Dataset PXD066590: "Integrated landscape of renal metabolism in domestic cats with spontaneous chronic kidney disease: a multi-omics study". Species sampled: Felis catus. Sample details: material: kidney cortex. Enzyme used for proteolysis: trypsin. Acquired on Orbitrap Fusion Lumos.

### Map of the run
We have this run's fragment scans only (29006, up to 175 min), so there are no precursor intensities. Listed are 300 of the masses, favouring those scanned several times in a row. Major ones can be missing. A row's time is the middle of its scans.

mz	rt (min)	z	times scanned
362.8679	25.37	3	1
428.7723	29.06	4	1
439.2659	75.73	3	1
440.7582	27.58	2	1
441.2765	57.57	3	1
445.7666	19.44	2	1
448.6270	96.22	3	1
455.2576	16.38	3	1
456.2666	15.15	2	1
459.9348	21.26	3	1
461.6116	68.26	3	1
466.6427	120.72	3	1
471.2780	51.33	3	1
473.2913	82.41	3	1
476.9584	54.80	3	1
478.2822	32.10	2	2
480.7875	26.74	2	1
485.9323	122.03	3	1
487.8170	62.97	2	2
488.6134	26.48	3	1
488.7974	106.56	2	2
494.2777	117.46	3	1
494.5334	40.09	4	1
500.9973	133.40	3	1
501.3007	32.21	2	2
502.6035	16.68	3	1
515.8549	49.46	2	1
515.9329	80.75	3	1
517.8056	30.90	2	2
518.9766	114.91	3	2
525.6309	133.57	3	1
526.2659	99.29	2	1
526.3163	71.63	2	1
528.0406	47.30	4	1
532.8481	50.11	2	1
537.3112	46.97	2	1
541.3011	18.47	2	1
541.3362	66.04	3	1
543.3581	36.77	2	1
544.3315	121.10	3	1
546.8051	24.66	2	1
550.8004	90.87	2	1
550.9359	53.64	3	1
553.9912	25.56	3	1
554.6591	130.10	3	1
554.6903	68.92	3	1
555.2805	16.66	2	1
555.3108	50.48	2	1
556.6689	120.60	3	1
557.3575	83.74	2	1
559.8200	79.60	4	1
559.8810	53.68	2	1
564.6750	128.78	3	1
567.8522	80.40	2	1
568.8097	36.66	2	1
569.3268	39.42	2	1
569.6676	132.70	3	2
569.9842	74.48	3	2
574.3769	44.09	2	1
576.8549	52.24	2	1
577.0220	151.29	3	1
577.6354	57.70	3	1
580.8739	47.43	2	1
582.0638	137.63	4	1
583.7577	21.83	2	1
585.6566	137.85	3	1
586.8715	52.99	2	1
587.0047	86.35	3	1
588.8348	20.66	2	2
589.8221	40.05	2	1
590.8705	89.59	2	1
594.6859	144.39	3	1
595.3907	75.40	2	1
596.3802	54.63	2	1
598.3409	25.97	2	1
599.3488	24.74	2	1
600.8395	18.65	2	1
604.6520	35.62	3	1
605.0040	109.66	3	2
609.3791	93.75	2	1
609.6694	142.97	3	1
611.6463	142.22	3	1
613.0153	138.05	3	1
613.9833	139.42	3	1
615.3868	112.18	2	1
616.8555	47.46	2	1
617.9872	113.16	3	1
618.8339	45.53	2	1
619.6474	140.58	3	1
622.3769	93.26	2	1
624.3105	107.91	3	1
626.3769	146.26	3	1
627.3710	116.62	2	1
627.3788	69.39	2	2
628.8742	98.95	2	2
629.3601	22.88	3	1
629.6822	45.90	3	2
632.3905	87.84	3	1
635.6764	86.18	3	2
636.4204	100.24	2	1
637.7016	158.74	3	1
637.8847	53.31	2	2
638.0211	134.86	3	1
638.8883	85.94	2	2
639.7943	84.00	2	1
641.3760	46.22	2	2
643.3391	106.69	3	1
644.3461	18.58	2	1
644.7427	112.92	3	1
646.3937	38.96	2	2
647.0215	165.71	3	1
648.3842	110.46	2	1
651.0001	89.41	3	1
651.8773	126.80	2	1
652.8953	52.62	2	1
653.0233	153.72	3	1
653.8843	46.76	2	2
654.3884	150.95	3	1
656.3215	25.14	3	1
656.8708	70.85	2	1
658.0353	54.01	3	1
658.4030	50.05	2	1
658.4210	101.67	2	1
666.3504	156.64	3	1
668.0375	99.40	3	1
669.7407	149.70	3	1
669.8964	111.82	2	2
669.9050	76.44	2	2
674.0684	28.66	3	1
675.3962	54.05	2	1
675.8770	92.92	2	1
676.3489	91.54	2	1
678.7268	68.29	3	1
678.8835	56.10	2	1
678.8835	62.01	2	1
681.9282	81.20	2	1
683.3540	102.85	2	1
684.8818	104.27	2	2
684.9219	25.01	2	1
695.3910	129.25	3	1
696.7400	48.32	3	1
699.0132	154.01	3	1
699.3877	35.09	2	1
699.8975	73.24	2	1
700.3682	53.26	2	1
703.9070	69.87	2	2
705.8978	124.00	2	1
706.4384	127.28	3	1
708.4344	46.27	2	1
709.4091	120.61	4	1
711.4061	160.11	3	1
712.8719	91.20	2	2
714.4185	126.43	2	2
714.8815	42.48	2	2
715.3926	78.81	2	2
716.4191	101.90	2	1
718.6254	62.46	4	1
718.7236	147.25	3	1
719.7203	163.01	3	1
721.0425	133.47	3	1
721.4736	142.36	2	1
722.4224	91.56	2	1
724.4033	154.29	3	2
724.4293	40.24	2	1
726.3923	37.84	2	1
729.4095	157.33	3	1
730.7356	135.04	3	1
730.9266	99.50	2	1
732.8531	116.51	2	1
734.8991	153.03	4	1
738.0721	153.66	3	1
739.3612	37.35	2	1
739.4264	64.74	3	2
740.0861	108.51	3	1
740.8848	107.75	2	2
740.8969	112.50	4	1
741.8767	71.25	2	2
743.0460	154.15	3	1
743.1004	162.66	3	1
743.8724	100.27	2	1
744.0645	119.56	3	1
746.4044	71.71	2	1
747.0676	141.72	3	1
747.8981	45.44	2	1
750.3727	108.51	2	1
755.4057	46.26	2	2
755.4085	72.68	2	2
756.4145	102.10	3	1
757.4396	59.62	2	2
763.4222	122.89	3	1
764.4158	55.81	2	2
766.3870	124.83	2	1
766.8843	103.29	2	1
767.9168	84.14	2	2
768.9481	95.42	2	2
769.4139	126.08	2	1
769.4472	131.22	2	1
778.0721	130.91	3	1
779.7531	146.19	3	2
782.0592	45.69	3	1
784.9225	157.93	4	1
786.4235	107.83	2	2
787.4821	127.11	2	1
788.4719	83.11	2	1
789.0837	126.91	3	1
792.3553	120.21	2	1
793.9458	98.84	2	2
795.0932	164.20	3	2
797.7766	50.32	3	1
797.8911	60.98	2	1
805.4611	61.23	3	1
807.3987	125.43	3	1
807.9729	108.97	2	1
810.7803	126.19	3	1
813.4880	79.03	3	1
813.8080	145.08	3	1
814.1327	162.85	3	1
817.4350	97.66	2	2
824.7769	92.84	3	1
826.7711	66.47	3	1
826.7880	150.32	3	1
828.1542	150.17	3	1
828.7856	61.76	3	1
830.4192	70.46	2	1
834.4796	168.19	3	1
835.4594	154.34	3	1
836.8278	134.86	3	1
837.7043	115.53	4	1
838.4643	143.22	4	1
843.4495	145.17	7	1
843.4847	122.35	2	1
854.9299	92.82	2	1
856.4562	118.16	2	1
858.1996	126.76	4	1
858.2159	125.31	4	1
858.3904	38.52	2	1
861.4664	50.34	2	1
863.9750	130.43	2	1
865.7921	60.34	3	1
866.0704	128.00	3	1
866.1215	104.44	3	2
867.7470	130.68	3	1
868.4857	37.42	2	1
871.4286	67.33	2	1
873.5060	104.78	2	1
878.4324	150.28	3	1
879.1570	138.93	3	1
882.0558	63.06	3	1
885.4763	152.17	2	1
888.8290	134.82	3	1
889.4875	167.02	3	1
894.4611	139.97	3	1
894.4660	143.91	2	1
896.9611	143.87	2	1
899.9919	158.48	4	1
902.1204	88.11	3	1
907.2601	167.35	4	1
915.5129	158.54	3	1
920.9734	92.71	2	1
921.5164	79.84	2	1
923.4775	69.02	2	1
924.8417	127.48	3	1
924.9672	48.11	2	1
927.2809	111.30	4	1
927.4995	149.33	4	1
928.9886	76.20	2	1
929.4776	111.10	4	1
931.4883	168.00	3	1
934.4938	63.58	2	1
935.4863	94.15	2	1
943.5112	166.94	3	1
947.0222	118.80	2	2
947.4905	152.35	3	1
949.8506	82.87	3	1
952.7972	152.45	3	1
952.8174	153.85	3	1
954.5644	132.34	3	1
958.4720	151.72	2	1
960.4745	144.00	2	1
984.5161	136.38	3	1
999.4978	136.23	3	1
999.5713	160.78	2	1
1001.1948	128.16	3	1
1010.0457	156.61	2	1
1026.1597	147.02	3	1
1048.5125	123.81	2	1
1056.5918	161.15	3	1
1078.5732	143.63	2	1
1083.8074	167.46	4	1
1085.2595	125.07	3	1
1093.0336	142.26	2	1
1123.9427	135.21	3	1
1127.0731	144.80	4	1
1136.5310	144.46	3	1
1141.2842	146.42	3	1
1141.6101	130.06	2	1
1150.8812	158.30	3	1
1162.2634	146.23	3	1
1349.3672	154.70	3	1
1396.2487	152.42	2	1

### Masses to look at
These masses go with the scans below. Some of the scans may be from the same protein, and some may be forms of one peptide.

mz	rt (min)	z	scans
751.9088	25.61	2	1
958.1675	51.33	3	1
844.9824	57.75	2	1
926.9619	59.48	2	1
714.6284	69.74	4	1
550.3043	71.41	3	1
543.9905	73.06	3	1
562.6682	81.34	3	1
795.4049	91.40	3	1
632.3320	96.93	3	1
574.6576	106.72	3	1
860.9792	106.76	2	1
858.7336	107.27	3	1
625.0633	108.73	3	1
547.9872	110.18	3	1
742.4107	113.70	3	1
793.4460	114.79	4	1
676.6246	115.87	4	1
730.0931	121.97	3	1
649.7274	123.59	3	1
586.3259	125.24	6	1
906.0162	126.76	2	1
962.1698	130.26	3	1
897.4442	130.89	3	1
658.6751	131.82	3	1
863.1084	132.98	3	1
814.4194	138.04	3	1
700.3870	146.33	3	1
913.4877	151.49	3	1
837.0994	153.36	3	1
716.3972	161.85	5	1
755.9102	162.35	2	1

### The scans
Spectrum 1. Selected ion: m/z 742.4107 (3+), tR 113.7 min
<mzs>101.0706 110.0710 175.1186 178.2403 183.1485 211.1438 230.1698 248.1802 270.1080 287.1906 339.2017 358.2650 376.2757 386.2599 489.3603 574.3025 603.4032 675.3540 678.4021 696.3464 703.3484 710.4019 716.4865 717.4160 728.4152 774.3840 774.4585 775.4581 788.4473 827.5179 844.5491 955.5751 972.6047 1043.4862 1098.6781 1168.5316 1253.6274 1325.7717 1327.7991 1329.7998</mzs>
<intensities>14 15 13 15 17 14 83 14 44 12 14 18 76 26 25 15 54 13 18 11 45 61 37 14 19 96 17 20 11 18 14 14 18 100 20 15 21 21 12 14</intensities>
Annotation:
101.0706,imm Q
183.1485,internal PI-CO
211.1438,internal PI
230.1698,tag ion
270.1080,internal PGD
339.2017,internal PIQ
358.2650,y1-H2O
376.2757,y1
489.3603,y2
574.3025,b3
603.4032,y3
675.3540,a4
703.3484,b4
716.4865,y4
717.4160,y11-H2O++
774.3840,b5
827.5179,y5-NH3
844.5491,y5
955.5751,y6-NH3
972.6047,y6
1043.4862,b8
1253.6274,b10
First choice: (tmt)-SQEEAPGDPIQQLNLK(tmt) - high, 99%
Protein: PH domain-containing protein (FERMT3, A0ABI8AMF2)

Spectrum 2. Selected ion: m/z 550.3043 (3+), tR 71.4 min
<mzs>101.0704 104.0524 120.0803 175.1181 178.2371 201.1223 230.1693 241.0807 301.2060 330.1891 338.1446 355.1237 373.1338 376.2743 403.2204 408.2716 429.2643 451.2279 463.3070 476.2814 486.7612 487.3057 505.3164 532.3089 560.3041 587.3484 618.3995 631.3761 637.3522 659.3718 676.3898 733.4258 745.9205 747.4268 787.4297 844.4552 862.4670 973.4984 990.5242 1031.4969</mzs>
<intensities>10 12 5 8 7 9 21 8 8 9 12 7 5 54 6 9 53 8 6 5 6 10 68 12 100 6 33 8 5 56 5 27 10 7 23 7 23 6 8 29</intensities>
Annotation:
101.0704,imm Q
104.0524,imm M
230.1693,tag ion
301.2060,b1
355.1237,internal QED-H2O
373.1338,internal QED
376.2743,y1
429.2643,b2
486.7612,y6-H2O++
487.3057,y2-H2O
505.3164,y2
532.3089,a3
560.3041,b3
618.3995,y3
631.3761,a4
659.3718,b4
733.4258,y4
787.4297,b5
844.4552,y5-H2O
862.4670,y5
973.4984,y6-NH3
990.5242,y6
1031.4969,b7
First choice: (tmt)-AQMVQEDLEK(tmt) - high, 99%
Protein: FERM domain-containing protein (MSN, A0ABI7X2K5)

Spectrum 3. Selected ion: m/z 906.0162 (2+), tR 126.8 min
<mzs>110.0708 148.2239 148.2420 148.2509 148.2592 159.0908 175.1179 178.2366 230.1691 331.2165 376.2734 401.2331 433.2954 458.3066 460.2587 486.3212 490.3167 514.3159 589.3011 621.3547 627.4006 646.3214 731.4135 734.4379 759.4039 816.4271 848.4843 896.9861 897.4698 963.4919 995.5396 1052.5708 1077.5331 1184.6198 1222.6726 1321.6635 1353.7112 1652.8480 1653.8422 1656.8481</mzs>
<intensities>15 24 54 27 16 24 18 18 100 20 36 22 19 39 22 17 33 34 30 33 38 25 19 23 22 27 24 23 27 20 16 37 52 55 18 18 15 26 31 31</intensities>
Annotation:
175.1179,y1
230.1691,tag ion
401.2331,b2
458.3066,y4
486.3212,a3
514.3159,b3
627.4006,b4
1184.6198,y11
1353.7112,b11
First choice: (tmt)-GNILPINTEGN(deam)IGIR - medium, 80%; or another sequence or form - very low, 20%
Protein: medium-chain acyl-CoA ligase (ACSM1, A0ABI7Z394), if the peptide is right

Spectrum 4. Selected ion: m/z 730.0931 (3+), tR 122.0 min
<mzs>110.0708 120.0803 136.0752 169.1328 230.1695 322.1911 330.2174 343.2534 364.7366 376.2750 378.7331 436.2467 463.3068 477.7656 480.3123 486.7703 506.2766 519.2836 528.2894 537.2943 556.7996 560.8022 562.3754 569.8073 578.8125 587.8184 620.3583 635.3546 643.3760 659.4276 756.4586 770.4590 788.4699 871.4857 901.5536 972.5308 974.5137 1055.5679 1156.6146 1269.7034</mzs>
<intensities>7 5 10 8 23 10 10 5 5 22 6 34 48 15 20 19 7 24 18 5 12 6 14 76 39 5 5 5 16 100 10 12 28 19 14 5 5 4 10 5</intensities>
Annotation:
110.0708,imm H
136.0752,imm Y
230.1695,tag ion
322.1911,b3++
330.2174,y4++
343.2534,b1
376.2750,y1
378.7331,b4++
436.2467,b5++
463.3068,y2
477.7656,b6-H2O++
480.3123,b2
486.7703,b6++
528.2894,b7-H2O++
537.2943,b7++
562.3754,y3
578.8125,b8-H2O++
587.8184,b8++
635.3546,b9-H2O++
643.3760,b3
659.4276,y4
756.4586,b4
770.4590,y5-H2O
788.4699,y5
871.4857,b5
901.5536,y6
972.5308,b6
1055.5679,b7-H2O
1156.6146,b8-H2O
1269.7034,b9-H2O
First choice: (tmt)-IHYLDTTTLIEPVSK(tmt) - high, 99%
Protein: Adapter molecule crk (CRK, A0ABI8AMH7)

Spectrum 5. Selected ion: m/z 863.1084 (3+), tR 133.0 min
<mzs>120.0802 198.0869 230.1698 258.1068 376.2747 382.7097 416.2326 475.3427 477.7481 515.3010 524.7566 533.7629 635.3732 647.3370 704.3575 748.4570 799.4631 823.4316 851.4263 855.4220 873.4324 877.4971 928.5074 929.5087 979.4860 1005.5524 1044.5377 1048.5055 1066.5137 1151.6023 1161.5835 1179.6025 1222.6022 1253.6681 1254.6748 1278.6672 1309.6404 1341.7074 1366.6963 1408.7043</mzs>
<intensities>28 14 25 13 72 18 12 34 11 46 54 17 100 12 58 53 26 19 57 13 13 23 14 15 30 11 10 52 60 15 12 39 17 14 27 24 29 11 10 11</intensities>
Annotation:
120.0802,imm F
230.1698,tag ion
258.1068,internal QE
376.2747,y1
475.3427,y2
635.3732,y3
647.3370,b4
704.3575,b5
748.4570,y4
823.4316,a6
851.4263,b6
877.4971,y5
979.4860,b7
1005.5524,y6
1048.5055,b8-H2O
1066.5137,b8
1151.6023,a9
1161.5835,b9-H2O
1179.6025,b9
1222.6022,y8
1278.6672,b10
1309.6404,y9
1408.7043,y10
First choice: (tmt)-LC(cam)GSGFQSIVSGC(cam)QEIC(cam)VK(tmt) - high, 99%
Protein: Acetyl-CoA acyltransferase 2 (ACAA2, A0ABI7Y556)

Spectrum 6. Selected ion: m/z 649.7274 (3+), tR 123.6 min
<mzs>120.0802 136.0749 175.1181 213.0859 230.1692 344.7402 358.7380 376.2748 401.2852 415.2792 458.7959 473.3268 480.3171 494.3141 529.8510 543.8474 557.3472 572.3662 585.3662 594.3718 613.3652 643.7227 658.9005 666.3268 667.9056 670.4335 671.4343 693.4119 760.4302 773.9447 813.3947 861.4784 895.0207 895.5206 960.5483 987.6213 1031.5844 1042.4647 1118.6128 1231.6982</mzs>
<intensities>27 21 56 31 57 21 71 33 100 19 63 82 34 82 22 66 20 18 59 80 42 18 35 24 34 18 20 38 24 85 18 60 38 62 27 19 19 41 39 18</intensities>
Annotation:
120.0802,imm F
175.1181,y1
213.0859,internal PD
230.1692,tag ion
358.7380,b2++
401.2852,y3
415.2792,b3++
458.7959,b4++
494.3141,b5++
543.8474,b6++
585.3662,b7-H2O++
594.3718,b7++
613.3652,y5
643.7227,prec-H2O+++
658.9005,b8-H2O++
667.9056,b8++
760.4302,y6
773.9447,b10++
861.4784,y7
960.5483,y8
987.6213,b5
1031.5844,y9
1118.6128,y10
1231.6982,y11
First choice: (tmt)-K(tmt)ELSAVTFPDIIR - high, 99%
Protein: Signal transducer and activator of transcription (STAT1, A0ABI7ZKF4)

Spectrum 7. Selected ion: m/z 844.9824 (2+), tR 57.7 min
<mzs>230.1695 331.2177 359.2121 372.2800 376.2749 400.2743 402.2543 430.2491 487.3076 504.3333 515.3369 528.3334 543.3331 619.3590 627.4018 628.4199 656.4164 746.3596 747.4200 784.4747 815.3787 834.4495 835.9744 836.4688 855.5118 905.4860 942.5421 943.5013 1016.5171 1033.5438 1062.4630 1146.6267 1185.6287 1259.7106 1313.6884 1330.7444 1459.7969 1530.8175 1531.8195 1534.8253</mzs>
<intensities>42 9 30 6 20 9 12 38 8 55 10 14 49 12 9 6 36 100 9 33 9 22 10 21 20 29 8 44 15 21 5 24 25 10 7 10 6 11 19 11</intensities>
Annotation:
230.1695,tag ion
331.2177,a1
359.2121,b1
376.2749,y1
402.2543,a2
430.2491,b2
487.3076,y2-NH3
504.3333,y2
515.3369,a3
543.3331,b3
619.3590,y3
628.4199,a4
656.4164,b4
747.4200,y4
784.4747,b5
834.4495,y5
835.9744,prec-H2O++
836.4688,prec-NH3++
855.5118,b6
905.4860,y6
942.5421,b7
1016.5171,y7-NH3
1033.5438,y7
1146.6267,y8
1185.6287,b9
1259.7106,y9
1313.6884,b10
1330.7444,y10
First choice: (tmt)-EALLQASQDQK(tmt) - high, 99%
Protein: FERM domain-containing protein (MSN, A0ABI7X2K5)

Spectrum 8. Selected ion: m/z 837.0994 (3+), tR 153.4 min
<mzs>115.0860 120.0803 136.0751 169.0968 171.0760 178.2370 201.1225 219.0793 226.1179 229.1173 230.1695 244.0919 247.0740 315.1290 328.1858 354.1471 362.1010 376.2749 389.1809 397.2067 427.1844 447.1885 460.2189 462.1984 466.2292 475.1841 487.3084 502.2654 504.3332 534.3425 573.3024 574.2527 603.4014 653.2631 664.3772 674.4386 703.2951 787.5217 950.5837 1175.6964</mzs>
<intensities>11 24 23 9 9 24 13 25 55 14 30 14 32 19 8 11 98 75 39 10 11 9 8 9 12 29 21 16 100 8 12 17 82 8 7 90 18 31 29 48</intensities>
Annotation:
120.0803,imm F
136.0751,imm Y
169.0968,internal AP
201.1225,internal DL-CO
219.0793,a2
226.1179,internal PQ
229.1173,internal DL
230.1695,tag ion
244.0919,internal NE
247.0740,b2
315.1290,internal NEA
328.1858,internal DLV
362.1010,b3
376.2749,y1
389.1809,internal PQY
447.1885,a4
460.2189,internal APQY
462.1984,internal NEAF
475.1841,b4
487.3084,y2-NH3
502.2654,internal PQYL
504.3332,y2
573.3024,internal PQYLA
574.2527,b5
603.4014,y3
674.4386,y4
703.2951,b6
787.5217,y5
950.5837,y6
1175.6964,y8
First choice: DMDLVEVNEAFAPQYLAVQK(tmt) - high, 99%
Protein: Acetyl-CoA acyltransferase 2 (ACAA2, A0ABI7Y556)

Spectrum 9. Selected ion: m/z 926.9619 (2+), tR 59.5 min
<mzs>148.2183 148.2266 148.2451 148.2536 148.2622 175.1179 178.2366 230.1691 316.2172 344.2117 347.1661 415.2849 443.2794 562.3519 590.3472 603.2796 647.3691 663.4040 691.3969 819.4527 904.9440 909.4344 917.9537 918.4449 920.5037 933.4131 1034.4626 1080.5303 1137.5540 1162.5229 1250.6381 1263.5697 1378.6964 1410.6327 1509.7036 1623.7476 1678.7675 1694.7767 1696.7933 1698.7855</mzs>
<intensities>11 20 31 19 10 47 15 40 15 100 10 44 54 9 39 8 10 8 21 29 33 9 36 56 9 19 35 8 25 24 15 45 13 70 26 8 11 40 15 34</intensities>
Annotation:
175.1179,y1
230.1691,tag ion
316.2172,a1
344.2117,b1
347.1661,y3
415.2849,a2
443.2794,b2
562.3519,a3
590.3472,b3
603.2796,y5
663.4040,a4
691.3969,b4
819.4527,b5
917.9537,prec-H2O++
918.4449,prec-NH3++
920.5037,b6
933.4131,y8
1034.4626,y9
1080.5303,b7
1137.5540,b8
1162.5229,y10
1250.6381,b9
1263.5697,y11
1378.6964,b10
1410.6327,y12
1509.7036,y13
First choice: (tmt)-NVFTQTC(cam)GLQQGDR - high, 99%
Protein: medium-chain acyl-CoA ligase (ACSM1, A0ABI7Z394)

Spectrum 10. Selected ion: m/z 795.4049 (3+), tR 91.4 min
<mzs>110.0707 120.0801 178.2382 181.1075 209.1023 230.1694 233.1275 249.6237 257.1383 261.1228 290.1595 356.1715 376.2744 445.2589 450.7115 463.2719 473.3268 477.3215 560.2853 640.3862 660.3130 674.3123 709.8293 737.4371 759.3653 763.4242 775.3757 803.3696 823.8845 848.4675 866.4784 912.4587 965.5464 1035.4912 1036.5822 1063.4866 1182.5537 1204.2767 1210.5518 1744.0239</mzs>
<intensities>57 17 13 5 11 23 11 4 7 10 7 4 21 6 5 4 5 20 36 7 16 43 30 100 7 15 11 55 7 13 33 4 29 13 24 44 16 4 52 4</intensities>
Annotation:
110.0707,imm H
120.0801,imm F
181.1075,internal HA-CO
209.1023,internal HA
230.1694,tag ion
233.1275,internal PY-CO
261.1228,internal PY
356.1715,internal FHA
376.2744,y1
445.2589,b2
477.3215,y2
560.2853,b3
640.3862,y3
674.3123,b10++
709.8293,b11++
737.4371,y4
759.3653,b12++
775.3757,a6
803.3696,b6
823.8845,b13++
848.4675,y5-H2O
866.4784,y5
912.4587,y14++
965.5464,y6
1035.4912,a8
1036.5822,y7
1063.4866,b8
1182.5537,a9
1210.5518,b9
First choice: (tmt)-SQN(deam)GGEPYFHAVEPYTK(tmt) at M+1 - fairly high, 90%
Protein: Signal transducer and activator of transcription (STAT1, A0ABI7ZKF4)

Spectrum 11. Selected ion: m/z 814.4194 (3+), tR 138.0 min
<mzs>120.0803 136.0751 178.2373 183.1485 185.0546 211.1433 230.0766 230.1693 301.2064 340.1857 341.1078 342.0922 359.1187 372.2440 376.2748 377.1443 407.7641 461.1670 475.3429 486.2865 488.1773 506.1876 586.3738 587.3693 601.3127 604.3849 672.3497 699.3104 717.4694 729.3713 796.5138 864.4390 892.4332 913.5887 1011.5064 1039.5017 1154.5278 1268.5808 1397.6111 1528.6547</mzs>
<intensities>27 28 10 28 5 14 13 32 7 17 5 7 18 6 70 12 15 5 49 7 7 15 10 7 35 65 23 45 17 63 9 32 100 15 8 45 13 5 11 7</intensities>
Annotation:
120.0803,imm F
136.0751,imm Y
183.1485,internal PI-CO
211.1433,internal PI
230.0766,internal ND
230.1693,tag ion
301.2064,b1
340.1857,internal PIE
341.1078,internal N(deam)NE-H2O
359.1187,internal N(deam)NE
372.2440,b2
376.2748,y1
377.1443,internal FN(deam)N
407.7641,y5++
475.3429,y2
486.2865,b3
506.1876,internal FN(deam)NE
586.3738,y3-H2O
601.3127,b4
604.3849,y3
672.3497,b5
717.4694,y4
729.3713,b6
796.5138,y5-H2O
864.4390,a7
892.4332,b7
913.5887,y6
1011.5064,a8
1039.5017,b8
1154.5278,b9
1268.5808,b10
1397.6111,b11
1528.6547,b12
First choice: (tmt)-AANDAGYFN(deam)NEMVPIEVK(tmt) - fairly high, 95%; or (tmt)-AANDAGYFNN(deam)EMVPIEVK(tmt) - very low, 5%
Protein: Acetyl-CoA acyltransferase 2 (ACAA2, A0ABI7Y556)

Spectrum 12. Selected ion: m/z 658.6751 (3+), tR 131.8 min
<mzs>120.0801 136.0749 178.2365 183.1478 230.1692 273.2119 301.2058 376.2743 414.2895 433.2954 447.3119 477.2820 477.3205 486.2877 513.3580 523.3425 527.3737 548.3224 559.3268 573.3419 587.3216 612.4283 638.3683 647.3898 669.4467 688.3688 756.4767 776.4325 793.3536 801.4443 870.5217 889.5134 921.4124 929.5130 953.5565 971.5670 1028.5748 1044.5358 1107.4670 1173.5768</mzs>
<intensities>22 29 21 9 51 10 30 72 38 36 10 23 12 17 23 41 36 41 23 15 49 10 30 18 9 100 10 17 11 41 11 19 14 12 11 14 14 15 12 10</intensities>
Annotation:
120.0801,imm F
136.0749,imm Y
230.1692,tag ion
376.2743,y1
523.3425,y2
573.3419,b3
638.3683,y3
688.3688,b4
801.4443,b5
929.5130,b6
1044.5358,b7
1173.5768,b8
First choice: (tmt)-TLEDLQDEYDFK(tmt) - high, 99%
Protein: Signal transducer and activator of transcription (STAT1, A0ABI7ZKF4)

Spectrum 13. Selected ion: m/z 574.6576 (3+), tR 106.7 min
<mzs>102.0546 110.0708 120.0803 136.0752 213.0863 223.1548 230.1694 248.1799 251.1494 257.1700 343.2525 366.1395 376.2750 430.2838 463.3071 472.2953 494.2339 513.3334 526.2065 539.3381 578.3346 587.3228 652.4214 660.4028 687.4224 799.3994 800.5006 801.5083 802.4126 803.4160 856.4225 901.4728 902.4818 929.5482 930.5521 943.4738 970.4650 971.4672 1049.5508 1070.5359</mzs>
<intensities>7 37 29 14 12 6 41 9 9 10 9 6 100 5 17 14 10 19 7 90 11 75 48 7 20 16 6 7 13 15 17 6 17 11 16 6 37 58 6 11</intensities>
Annotation:
102.0546,imm E
136.0752,imm Y
213.0863,internal DP
230.1694,tag ion
343.2525,b1
376.2750,y1
472.2953,b2
539.3381,y2
587.3228,b3
652.4214,y3
799.3994,b5
856.4225,b6
970.4650,b7
971.4672,b7 isotope
First choice: (tmt)-LEDPDGNVLYK(tmt) at M+1 - high, 99%
Protein: GOLD domain-containing protein (TMED7, A0ABI7Y1Z9)

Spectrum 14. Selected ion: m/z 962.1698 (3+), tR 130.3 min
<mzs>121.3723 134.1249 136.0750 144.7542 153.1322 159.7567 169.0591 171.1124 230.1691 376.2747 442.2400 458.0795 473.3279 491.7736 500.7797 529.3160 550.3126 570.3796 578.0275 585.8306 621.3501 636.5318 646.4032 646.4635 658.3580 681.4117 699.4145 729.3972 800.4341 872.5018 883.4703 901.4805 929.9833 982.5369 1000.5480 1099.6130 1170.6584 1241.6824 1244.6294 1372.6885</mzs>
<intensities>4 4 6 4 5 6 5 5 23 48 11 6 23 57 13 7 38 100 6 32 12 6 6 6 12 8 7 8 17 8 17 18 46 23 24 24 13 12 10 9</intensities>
Annotation:
171.1124,internal VA
230.1691,tag ion
376.2747,y1
473.3279,y2
529.3160,b3
570.3796,y3
658.3580,b4
681.4117,y4-NH3
729.3972,b5
800.4341,b6
872.5018,y6
883.4703,b7-H2O
901.4805,b7
982.5369,b8-H2O
1000.5480,b8
1099.6130,b9
1170.6584,b10
1241.6824,b11
1244.6294,y10
1372.6885,y12
First choice: (tmt)-EVAEAATVVAAAEAGAGEDASSQPPK(tmt) - high, 99%
Protein: Enoyl reductase (ER) domain-containing protein (VAT1, A0ABI7WPM1)

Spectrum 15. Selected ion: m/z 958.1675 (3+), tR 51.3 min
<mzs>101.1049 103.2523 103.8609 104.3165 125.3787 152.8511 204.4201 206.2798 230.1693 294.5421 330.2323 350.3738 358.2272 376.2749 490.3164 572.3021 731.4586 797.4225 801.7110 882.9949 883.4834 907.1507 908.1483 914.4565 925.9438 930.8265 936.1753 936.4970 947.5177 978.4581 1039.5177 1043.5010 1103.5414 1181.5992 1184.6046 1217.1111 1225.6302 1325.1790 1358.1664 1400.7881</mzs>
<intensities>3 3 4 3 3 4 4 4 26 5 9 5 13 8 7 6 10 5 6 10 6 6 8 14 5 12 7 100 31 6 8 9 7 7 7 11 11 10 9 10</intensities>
Annotation:
230.1693,tag ion
330.2323,a1
358.2272,b1
376.2749,y1
490.3164,y2
572.3021,b3-CH4SO
731.4586,y4
882.9949,y13++
914.4565,b6-CH4SO
936.4970,prec-CH4SO+++
947.5177,y14++
978.4581,b6
1043.5010,b7-CH4SO
1400.7881,y10
First choice: (tmt)-QMM(ox)QVDEHARPQTTLEQLNK(tmt) at M+1 - low, 50%; or (tmt)-QM(ox)MQVDEHARPQTTLEQLNK(tmt) at M+1 - low, 40%
Protein: Acetyl-CoA acyltransferase 2 (ACAA2, A0ABI7Y556)

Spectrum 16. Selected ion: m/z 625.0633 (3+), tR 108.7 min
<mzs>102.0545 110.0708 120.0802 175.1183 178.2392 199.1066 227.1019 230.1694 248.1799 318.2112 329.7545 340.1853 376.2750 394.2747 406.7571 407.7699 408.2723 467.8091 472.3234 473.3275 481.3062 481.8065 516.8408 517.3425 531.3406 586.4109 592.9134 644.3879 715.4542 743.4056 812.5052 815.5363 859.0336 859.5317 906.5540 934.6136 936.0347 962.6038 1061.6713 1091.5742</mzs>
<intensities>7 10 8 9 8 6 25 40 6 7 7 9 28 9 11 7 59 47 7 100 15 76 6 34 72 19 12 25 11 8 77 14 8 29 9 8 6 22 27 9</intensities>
Annotation:
102.0545,imm E
120.0802,imm F
199.1066,internal PE-CO
227.1019,internal PE
230.1694,tag ion
340.1853,internal PEL
376.2750,y1
406.7571,y5++
408.2723,b3++
473.3275,y2
481.8065,b4++
531.3406,b5++
586.4109,y3
644.3879,b7++
715.4542,y4
812.5052,y5
815.5363,b3
934.6136,a4
962.6038,b4
1061.6713,b5
First choice: (tmt)-K(tmt)VEFVPELPK(tmt) - high, 99%
Protein: medium-chain acyl-CoA ligase (ACSM1, A0ABI7Z394)

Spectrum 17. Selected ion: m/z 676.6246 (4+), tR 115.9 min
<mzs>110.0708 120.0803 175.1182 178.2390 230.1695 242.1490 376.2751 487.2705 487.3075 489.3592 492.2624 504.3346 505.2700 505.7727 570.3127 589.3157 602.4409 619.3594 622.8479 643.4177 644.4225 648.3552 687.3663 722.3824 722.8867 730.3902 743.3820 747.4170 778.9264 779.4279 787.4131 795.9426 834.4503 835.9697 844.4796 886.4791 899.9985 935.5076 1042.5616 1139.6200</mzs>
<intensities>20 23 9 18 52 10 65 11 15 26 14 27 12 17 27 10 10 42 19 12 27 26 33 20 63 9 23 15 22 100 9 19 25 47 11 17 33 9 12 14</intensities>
Compared with scan 7, the neutral mass is about 1014.52 Da heavier. Shared peaks include that scan's y1, y2, y3, y4 and y5.
Annotation:
230.1695,tag ion
242.1490,internal LQ
376.2751,y1
487.2705,b2
487.3075,y2-NH3
504.3346,y2
619.3594,y3
622.8479,b7++
687.3663,b8++
722.8867,b9++
747.4170,y4
779.4279,b10++
834.4503,y5
835.9697,b11++
899.9985,b12++
First choice: (tmt)-QEAEEAK(tmt)EALLQASQDQK(tmt) - high, 99%
Protein: FERM domain-containing protein (MSN, A0ABI7X2K5)

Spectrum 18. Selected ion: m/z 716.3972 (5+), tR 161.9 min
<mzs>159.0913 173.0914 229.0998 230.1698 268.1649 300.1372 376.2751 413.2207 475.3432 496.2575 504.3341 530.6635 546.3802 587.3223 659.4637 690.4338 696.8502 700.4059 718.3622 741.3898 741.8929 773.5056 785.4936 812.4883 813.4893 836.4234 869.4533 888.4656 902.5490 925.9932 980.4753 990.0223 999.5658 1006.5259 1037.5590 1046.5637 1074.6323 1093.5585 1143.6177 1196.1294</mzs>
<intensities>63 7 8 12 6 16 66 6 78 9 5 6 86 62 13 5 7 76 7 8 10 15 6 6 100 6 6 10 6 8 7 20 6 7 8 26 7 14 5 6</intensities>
Annotation:
159.0913,imm W
173.0914,internal TA
229.0998,internal PM
230.1698,tag ion
300.1372,internal PMA
376.2751,y1
413.2207,internal LPMA
475.3432,y2
546.3802,y3
587.3223,b3
659.4637,y4
700.4059,b4
773.5056,y5
785.4936,a5
813.4893,b5
869.4533,b13++
902.5490,y6
925.9932,b14++
990.0223,b15++
999.5658,b6
1037.5590,b16-H2O++
1046.5637,b16++
1074.6323,y8
1143.6177,b8
1196.1294,b19++
First choice: (tmt)-LEDILWSGLTDQHIQLPMAITAENLAVK(tmt) - high, 99%
Protein: Acetyl-CoA acyltransferase 2 (ACAA2, A0ABI7Y556)

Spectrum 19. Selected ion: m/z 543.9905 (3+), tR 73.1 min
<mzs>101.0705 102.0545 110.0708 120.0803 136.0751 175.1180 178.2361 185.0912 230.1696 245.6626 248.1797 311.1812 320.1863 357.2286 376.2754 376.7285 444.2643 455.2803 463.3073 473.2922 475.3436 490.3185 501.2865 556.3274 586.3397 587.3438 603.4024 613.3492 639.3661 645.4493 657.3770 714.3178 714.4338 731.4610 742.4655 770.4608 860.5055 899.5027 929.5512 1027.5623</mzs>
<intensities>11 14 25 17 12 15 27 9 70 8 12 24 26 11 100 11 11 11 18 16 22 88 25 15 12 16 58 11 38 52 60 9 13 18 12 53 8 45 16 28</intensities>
Annotation:
101.0705,imm Q
102.0545,imm E
230.1696,tag ion
245.6626,y2++
376.2754,y1
455.2803,b2
473.2922,y2-NH3
490.3185,y2
556.3274,b3
603.4024,y3
639.3661,b4-H2O
657.3770,b4
714.4338,y4-NH3
731.4610,y4
742.4655,a5
770.4608,b5
860.5055,y5
899.5027,b6
1027.5623,b7
First choice: (tmt)-PQTTLEQLNK(tmt) - high, 99%
Protein: Acetyl-CoA acyltransferase 2 (ACAA2, A0ABI7Y556)

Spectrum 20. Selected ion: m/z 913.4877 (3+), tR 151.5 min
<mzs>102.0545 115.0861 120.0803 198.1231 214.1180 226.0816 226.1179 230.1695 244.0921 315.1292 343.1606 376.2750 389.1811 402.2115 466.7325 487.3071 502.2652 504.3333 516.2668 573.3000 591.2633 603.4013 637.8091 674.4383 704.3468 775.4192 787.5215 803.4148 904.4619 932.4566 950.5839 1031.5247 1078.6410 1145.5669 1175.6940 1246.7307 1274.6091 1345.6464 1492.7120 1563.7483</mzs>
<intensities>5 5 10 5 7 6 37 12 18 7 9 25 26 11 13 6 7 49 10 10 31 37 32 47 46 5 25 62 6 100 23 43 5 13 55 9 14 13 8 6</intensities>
Relative to scan 8, this peptide measures about 229.16 Da heavier. Shared peaks include scan 8's y1, y2, y3, y4, y5, y6 and y8. Moved by the same mass: scan 8's b3 to 591.2633, b4 to 704.3468, b5 to 803.4148, b6 to 932.4566.
Annotation:
102.0545,imm E
120.0803,imm F
198.1231,internal PQ-CO
214.1180,internal VN
226.0816,internal NE-H2O
226.1179,internal PQ
230.1695,tag ion
244.0921,internal NE
315.1292,internal NEA
343.1606,internal EVN
376.2750,y1
389.1811,internal PQY
487.3071,y2-NH3
502.2652,internal PQYL
504.3333,y2
573.3000,internal PQYLA
591.2633,b3
603.4013,y3
674.4383,y4
704.3468,b4
775.4192,a5
787.5215,y5
803.4148,b5
904.4619,a6
932.4566,b6
950.5839,y6
1031.5247,b7
1078.6410,y7
1145.5669,b8
1175.6940,y8
1246.7307,y9
1274.6091,b9
1345.6464,b10
1492.7120,b11
1563.7483,b12
First choice: (tmt)-DMDLVEVNEAFAPQYLAVQK(tmt) - high, 99%
Protein: Acetyl-CoA acyltransferase 2 (ACAA2, A0ABI7Y556)

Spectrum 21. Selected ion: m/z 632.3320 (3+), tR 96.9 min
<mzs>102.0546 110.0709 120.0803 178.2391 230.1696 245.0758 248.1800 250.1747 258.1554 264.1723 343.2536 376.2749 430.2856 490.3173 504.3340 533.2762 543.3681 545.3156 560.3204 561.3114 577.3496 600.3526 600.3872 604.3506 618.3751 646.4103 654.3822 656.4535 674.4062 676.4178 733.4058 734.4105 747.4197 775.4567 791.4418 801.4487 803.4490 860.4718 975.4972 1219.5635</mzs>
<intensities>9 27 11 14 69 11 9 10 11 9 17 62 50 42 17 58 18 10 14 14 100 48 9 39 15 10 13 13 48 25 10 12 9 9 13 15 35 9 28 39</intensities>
Annotation:
102.0546,imm E
120.0803,imm F
230.1696,tag ion
245.0758,internal DE
343.2536,b1
376.2749,y1
430.2856,b2
490.3173,y2
560.3204,y3-NH3
577.3496,y3
646.4103,a4
674.4062,b4
676.4178,y4
775.4567,a5
791.4418,y5
803.4490,b5
860.4718,b6
975.4972,b7
1219.5635,b9
First choice: (tmt)-ISPFEGDEDVSNK(tmt) - high, 99%
Protein: Syndecan/Neurexin domain-containing protein (SDC4, A0ABI8A6R7)

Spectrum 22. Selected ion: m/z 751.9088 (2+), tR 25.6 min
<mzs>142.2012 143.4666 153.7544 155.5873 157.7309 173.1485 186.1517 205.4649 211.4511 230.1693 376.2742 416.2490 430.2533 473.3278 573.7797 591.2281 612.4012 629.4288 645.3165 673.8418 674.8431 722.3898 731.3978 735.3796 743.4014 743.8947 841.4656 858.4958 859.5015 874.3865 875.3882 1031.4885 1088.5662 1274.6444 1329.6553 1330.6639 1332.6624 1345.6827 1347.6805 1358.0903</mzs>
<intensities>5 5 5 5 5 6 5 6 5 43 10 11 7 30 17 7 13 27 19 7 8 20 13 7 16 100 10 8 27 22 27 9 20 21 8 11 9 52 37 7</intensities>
Annotation:
230.1693,tag ion
376.2742,y1
416.2490,b1
473.3278,y2
612.4012,y3-NH3
629.4288,y3
645.3165,b3
841.4656,y5-NH3
858.4958,y5
874.3865,b5
First choice: (tmt)-WNDNDRPK(tmt) - high, 99%
Protein: medium-chain acyl-CoA ligase (ACSM1, A0ABI7Z394)

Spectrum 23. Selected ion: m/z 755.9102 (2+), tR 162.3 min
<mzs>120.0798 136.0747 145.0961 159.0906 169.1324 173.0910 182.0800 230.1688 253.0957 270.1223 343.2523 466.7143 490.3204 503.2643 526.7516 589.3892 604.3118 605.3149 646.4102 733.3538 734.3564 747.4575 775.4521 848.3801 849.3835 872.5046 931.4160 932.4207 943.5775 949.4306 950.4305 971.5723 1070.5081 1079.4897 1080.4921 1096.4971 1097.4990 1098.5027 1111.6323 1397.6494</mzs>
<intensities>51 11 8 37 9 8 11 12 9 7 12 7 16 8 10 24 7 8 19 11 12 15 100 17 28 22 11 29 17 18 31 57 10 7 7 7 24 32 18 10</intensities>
Annotation:
120.0798,imm F
136.0747,imm Y
145.0961,internal TA-CO
159.0906,imm W
173.0910,internal TA
182.0800,y1
230.1688,tag ion
343.2523,b1
490.3204,b2
589.3892,b3
646.4102,b4
747.4575,a5
775.4521,b5
872.5046,b6
943.5775,a7
971.5723,b7
First choice: (tmt)-LFVGEPVWTAY - high, 99%
Protein: Acireductone dioxygenase (ADI1, A0ABI7VQ91)

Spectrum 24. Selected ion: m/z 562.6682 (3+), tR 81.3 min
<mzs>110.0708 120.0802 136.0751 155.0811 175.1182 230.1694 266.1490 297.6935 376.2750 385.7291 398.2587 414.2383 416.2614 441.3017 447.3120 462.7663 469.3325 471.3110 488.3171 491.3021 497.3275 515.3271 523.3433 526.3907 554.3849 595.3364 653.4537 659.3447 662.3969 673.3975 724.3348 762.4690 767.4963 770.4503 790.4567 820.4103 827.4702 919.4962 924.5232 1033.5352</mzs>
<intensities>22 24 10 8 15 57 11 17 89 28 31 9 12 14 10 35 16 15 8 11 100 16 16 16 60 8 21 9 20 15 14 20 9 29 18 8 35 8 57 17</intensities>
Annotation:
155.0811,internal PG
175.1182,y1
230.1694,tag ion
266.1490,internal PPA
385.7291,y7++
398.2587,b2
414.2383,y8++
462.7663,y9++
469.3325,a3
488.3171,y4
497.3275,b3
595.3364,y12++
673.3975,y6
762.4690,b6
770.4503,y7
827.4702,y8
924.5232,y9
First choice: (tmt)-PAVPPAPGPGQVTLR - high, 99%
Protein: Enoyl reductase (ER) domain-containing protein (VAT1, A0ABI7WPM1)

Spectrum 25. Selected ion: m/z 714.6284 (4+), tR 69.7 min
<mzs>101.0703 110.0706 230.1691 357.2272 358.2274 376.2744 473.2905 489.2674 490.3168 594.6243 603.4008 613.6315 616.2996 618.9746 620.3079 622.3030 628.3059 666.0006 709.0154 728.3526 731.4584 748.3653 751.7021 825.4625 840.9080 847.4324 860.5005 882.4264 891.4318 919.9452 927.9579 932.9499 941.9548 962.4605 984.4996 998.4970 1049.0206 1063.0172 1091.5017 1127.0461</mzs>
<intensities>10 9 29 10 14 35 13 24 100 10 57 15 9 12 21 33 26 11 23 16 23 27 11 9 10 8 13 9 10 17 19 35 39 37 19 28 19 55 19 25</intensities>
Against scan 19, this peptide measures about 1225.53 Da heavier. Shared peaks include that scan's y1, y2, y3, y4 and y5.
Annotation:
101.0703,imm Q
110.0706,imm H
230.1691,tag ion
358.2274,b1
376.2744,y1
473.2905,y2-NH3
489.2674,b2
490.3168,y2
594.6243,b13+++
603.4008,y3
620.3079,b3
628.3059,b14+++
666.0006,b15+++
709.0154,b16+++
728.3526,b10++
731.4584,y4
748.3653,b4
751.7021,b17+++
840.9080,b12++
847.4324,b5
860.5005,y5
882.4264,b13-H2O++
891.4318,b13++
932.9499,b14-H2O++
941.9548,b14++
962.4605,b6
998.4970,b15++
1063.0172,b16++
1091.5017,b7
1127.0461,b17++
First choice: (tmt)-QMMQVDEHARPQTTLEQLNK(tmt) - high, 99%
Protein: Acetyl-CoA acyltransferase 2 (ACAA2, A0ABI7Y556)

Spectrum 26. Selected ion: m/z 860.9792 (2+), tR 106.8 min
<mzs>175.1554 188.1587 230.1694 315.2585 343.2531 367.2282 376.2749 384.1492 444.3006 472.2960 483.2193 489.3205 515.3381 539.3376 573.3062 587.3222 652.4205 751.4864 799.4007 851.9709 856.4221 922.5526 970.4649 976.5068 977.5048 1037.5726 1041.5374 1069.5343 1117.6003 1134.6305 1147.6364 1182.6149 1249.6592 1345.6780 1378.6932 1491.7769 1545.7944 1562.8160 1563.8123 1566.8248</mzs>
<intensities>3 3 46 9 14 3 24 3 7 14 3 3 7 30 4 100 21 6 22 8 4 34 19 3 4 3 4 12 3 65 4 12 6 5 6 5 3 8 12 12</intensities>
Annotation:
230.1694,tag ion
315.2585,a1
343.2531,b1
376.2749,y1
384.1492,internal PDGN
444.3006,a2
472.2960,b2
483.2193,internal PDGNV
539.3376,y2
587.3222,b3
652.4205,y3
751.4864,y4
799.4007,b5
851.9709,prec-H2O++
856.4221,b6
922.5526,y6
970.4649,b7
1037.5726,y7
1041.5374,a8
1069.5343,b8
1117.6003,y8-NH3
1134.6305,y8
1182.6149,b9
1249.6592,y9
1345.6780,b10
1378.6932,y10
First choice: (tmt)-LEDPDGNVLYK(tmt) - high, 99%
Protein: GOLD domain-containing protein (TMED7, A0ABI7Y1Z9)

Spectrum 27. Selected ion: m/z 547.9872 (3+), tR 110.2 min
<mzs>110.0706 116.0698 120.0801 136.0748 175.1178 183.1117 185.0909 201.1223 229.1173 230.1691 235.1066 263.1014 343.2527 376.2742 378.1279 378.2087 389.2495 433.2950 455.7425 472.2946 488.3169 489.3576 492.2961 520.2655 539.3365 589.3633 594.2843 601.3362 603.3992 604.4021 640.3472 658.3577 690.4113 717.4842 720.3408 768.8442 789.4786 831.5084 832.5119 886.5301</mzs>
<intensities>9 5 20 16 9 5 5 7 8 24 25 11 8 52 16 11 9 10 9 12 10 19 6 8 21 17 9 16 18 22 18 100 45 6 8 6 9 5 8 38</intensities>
Annotation: -
First choice: no reliable match

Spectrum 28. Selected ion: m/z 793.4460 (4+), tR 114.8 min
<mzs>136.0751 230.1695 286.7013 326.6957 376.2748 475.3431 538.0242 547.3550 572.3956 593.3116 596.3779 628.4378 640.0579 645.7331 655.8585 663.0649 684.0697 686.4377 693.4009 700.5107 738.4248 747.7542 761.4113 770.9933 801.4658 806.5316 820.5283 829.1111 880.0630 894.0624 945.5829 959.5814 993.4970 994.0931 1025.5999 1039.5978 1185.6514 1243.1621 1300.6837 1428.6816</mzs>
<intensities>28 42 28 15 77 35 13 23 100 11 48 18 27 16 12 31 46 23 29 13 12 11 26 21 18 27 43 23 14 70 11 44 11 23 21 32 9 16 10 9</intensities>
Annotation:
136.0751,imm Y
230.1695,tag ion
286.7013,y3++
376.2748,y1
475.3431,y2
547.3550,b9+++
572.3956,y3
596.3779,b10+++
628.4378,b5++
640.0579,b11+++
686.4377,y4
693.4009,b12+++
700.5107,b2
747.7542,b13+++
770.9933,b8++
801.4658,y5
820.5283,b9++
829.1111,b15+++
894.0624,b10++
959.5814,b11++
1039.5978,b12++
1185.6514,b14++
1243.1621,b15++
First choice: (tmt)-IK(tmt)PTK(tmt)PMGVFMC(cam)YEDNPVK(tmt) - high, 99%
Protein: medium-chain acyl-CoA ligase (ACSM1, A0ABI7Z394)

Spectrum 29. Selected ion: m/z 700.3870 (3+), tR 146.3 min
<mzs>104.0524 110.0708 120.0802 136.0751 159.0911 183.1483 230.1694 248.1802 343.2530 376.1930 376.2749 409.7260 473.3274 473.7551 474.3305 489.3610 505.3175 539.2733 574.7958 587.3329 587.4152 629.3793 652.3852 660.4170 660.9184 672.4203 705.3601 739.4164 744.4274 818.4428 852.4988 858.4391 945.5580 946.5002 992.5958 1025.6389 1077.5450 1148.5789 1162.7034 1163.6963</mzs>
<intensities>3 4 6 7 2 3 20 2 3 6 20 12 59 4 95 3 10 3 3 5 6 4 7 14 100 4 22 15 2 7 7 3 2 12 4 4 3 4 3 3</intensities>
Annotation:
104.0524,imm M
120.0802,imm F
230.1694,tag ion
376.2749,y1
505.3175,y2
652.3852,y3
705.3601,b5
739.4164,y4
818.4428,b6
852.4988,y5
946.5002,b7
1077.5450,b8
1148.5789,b9
First choice: (tmt)-ATTSDLQMAVLSFEK(tmt) - high, 99%
Protein: Ubiquitin-activating enzyme E1 C-terminal domain-containing protein (UBA6, A0ABI7XLC8)

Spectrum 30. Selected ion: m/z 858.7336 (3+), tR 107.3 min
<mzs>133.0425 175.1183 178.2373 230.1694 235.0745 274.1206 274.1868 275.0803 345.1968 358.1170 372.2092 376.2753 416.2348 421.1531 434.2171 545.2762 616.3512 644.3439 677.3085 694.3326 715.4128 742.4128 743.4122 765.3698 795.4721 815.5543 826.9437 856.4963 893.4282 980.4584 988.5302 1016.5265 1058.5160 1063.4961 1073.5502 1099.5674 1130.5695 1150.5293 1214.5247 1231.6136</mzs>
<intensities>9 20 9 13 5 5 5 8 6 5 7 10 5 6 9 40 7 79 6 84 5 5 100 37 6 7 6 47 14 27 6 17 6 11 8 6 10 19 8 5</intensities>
Annotation:
133.0425,imm C(cam)
175.1183,y1
230.1694,tag ion
235.0745,internal SM(ox)
274.1206,internal LC(cam)
274.1868,y2
275.0803,internal C(cam)GG
345.1968,b1
416.2348,b2
421.1531,internal PYC(cam)
434.2171,y3
545.2762,b3
616.3512,a4
644.3439,b4
677.3085,y5-NH3
694.3326,y5
715.4128,a5
743.4122,b5
765.3698,y6
856.4963,b6
893.4282,y7
980.4584,y8
988.5302,a7
1016.5265,b7
1063.4961,y9-CH4SO
1073.5502,b8
1130.5695,b9
1150.5293,y10-CH4SO
1214.5247,y10
1231.6136,b10
First choice: (tmt)-DAEVVLC(cam)GGTESM(ox)SQAPYC(cam)VR - high, 99%
Protein: Acetyl-CoA acyltransferase 2 (ACAA2, A0ABI7Y556)

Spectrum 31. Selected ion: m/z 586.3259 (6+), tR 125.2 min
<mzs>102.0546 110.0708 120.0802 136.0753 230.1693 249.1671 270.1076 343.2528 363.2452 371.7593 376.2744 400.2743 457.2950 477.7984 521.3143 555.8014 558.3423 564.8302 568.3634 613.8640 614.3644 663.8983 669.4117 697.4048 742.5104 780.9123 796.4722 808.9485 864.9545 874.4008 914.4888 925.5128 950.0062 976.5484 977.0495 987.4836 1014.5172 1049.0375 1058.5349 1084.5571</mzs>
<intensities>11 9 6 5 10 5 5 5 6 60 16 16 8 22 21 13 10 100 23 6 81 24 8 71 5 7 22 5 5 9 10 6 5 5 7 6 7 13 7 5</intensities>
Annotation:
102.0546,imm E
110.0708,imm H
230.1693,tag ion
343.2528,b1
363.2452,y4-NH3++
371.7593,y4++
376.2744,y1
400.2743,b2
477.7984,y6++
521.3143,y7++
564.8302,y8++
568.3634,b4
614.3644,y9++
663.8983,y10++
669.4117,a5
697.4048,b5
742.5104,y4
780.9123,b13++
796.4722,b6
864.9545,b15++
914.4888,b16++
925.5128,b7
950.0062,b17++
976.5484,y17++
977.0495,y17++ isotope
1049.0375,b19-H2O++
1084.5571,b20-H2O++
First choice: (tmt)-IGPAEVENALAEHPAVAESAVVSSPDPIRK(tmt) at M+1 - high, 99%
Protein: medium-chain acyl-CoA ligase (ACSM1, A0ABI7Z394)

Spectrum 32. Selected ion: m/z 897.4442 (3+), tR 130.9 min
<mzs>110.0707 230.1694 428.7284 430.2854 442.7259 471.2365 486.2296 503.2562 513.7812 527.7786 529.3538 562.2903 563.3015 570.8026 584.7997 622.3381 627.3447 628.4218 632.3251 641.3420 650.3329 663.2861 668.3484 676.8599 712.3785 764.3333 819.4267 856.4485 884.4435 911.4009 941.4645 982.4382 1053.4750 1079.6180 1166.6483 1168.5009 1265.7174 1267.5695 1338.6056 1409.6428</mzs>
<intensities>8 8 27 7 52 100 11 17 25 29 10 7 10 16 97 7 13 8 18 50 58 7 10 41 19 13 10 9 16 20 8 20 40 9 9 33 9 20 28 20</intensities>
Annotation: -
First choice: unidentified

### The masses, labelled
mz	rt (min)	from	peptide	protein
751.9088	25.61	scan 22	(tmt)-WNDNDRPK(tmt)	ACSM1
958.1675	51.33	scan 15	(tmt)-QMM(ox)QVDEHARPQTTLEQLNK(tmt) at M+1 (site uncertain)	ACAA2
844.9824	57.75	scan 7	(tmt)-EALLQASQDQK(tmt)	MSN
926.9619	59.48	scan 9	(tmt)-NVFTQTC(cam)GLQQGDR	ACSM1
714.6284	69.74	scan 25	(tmt)-QMMQVDEHARPQTTLEQLNK(tmt)	ACAA2
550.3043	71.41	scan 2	(tmt)-AQMVQEDLEK(tmt)	MSN
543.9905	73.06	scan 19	(tmt)-PQTTLEQLNK(tmt)	ACAA2
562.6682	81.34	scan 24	(tmt)-PAVPPAPGPGQVTLR	VAT1
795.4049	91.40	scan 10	(tmt)-SQN(deam)GGEPYFHAVEPYTK(tmt) at M+1	STAT1
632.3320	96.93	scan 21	(tmt)-ISPFEGDEDVSNK(tmt)	SDC4
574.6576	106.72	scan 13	(tmt)-LEDPDGNVLYK(tmt) at M+1	TMED7
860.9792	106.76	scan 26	(tmt)-LEDPDGNVLYK(tmt)	TMED7
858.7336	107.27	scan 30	(tmt)-DAEVVLC(cam)GGTESM(ox)SQAPYC(cam)VR	ACAA2
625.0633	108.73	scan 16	(tmt)-K(tmt)VEFVPELPK(tmt)	ACSM1
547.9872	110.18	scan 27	no label	-
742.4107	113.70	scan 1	(tmt)-SQEEAPGDPIQQLNLK(tmt)	FERMT3
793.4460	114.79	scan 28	(tmt)-IK(tmt)PTK(tmt)PMGVFMC(cam)YEDNPVK(tmt)	ACSM1
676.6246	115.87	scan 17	(tmt)-QEAEEAK(tmt)EALLQASQDQK(tmt)	MSN
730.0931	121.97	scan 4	(tmt)-IHYLDTTTLIEPVSK(tmt)	CRK
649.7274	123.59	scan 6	(tmt)-K(tmt)ELSAVTFPDIIR	STAT1
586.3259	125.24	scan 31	(tmt)-IGPAEVENALAEHPAVAESAVVSSPDPIRK(tmt) at M+1	ACSM1
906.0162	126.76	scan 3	(tmt)-GNILPINTEGN(deam)IGIR (uncertain)	ACSM1, if the peptide is right
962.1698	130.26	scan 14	(tmt)-EVAEAATVVAAAEAGAGEDASSQPPK(tmt)	VAT1
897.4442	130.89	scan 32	no label	-
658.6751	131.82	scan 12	(tmt)-TLEDLQDEYDFK(tmt)	STAT1
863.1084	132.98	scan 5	(tmt)-LC(cam)GSGFQSIVSGC(cam)QEIC(cam)VK(tmt)	ACAA2
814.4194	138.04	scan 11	(tmt)-AANDAGYFN(deam)NEMVPIEVK(tmt) (site uncertain)	ACAA2
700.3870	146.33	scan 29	(tmt)-ATTSDLQMAVLSFEK(tmt)	UBA6
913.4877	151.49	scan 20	(tmt)-DMDLVEVNEAFAPQYLAVQK(tmt)	ACAA2
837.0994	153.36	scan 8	DMDLVEVNEAFAPQYLAVQK(tmt)	ACAA2
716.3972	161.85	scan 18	(tmt)-LEDILWSGLTDQHIQLPMAITAENLAVK(tmt)	ACAA2
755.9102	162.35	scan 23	(tmt)-LFVGEPVWTAY	ADI1

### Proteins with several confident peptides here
- Scans 2, 7 and 17: 3 peptides of FERM domain-containing protein (MSN, A0ABI7X2K5). These scans cover residues 470-487 and 525-534 of its 653 residues.
- Scans 5, 8, 11, 15, 18, 19, 20, 25 and 30: 7 peptides of Acetyl-CoA acyltransferase 2 (ACAA2, A0ABI7Y556). These scans cover residues 91-130, 144-171, 192-209, 215-234 and 313-332 of its 397 residues.
- Scans 6, 10 and 12: 3 peptides of Signal transducer and activator of transcription (STAT1, A0ABI7ZKF4). These scans cover residues 297-308 and 755-784 of its 885 residues.
- Scans 9, 16, 22, 28 and 31: 5 peptides of medium-chain acyl-CoA ligase (ACSM1, A0ABI7Z394). These scans cover residues 40-47, 100-113, 420-438, 479-508 and 549-558 of its 577 residues. Scan 3 may belong here too.
- Scans 14 and 24: 2 peptides of Enoyl reductase (ER) domain-containing protein (VAT1, A0ABI7WPM1). These scans cover residues 85-110 and 154-168 of its 479 residues.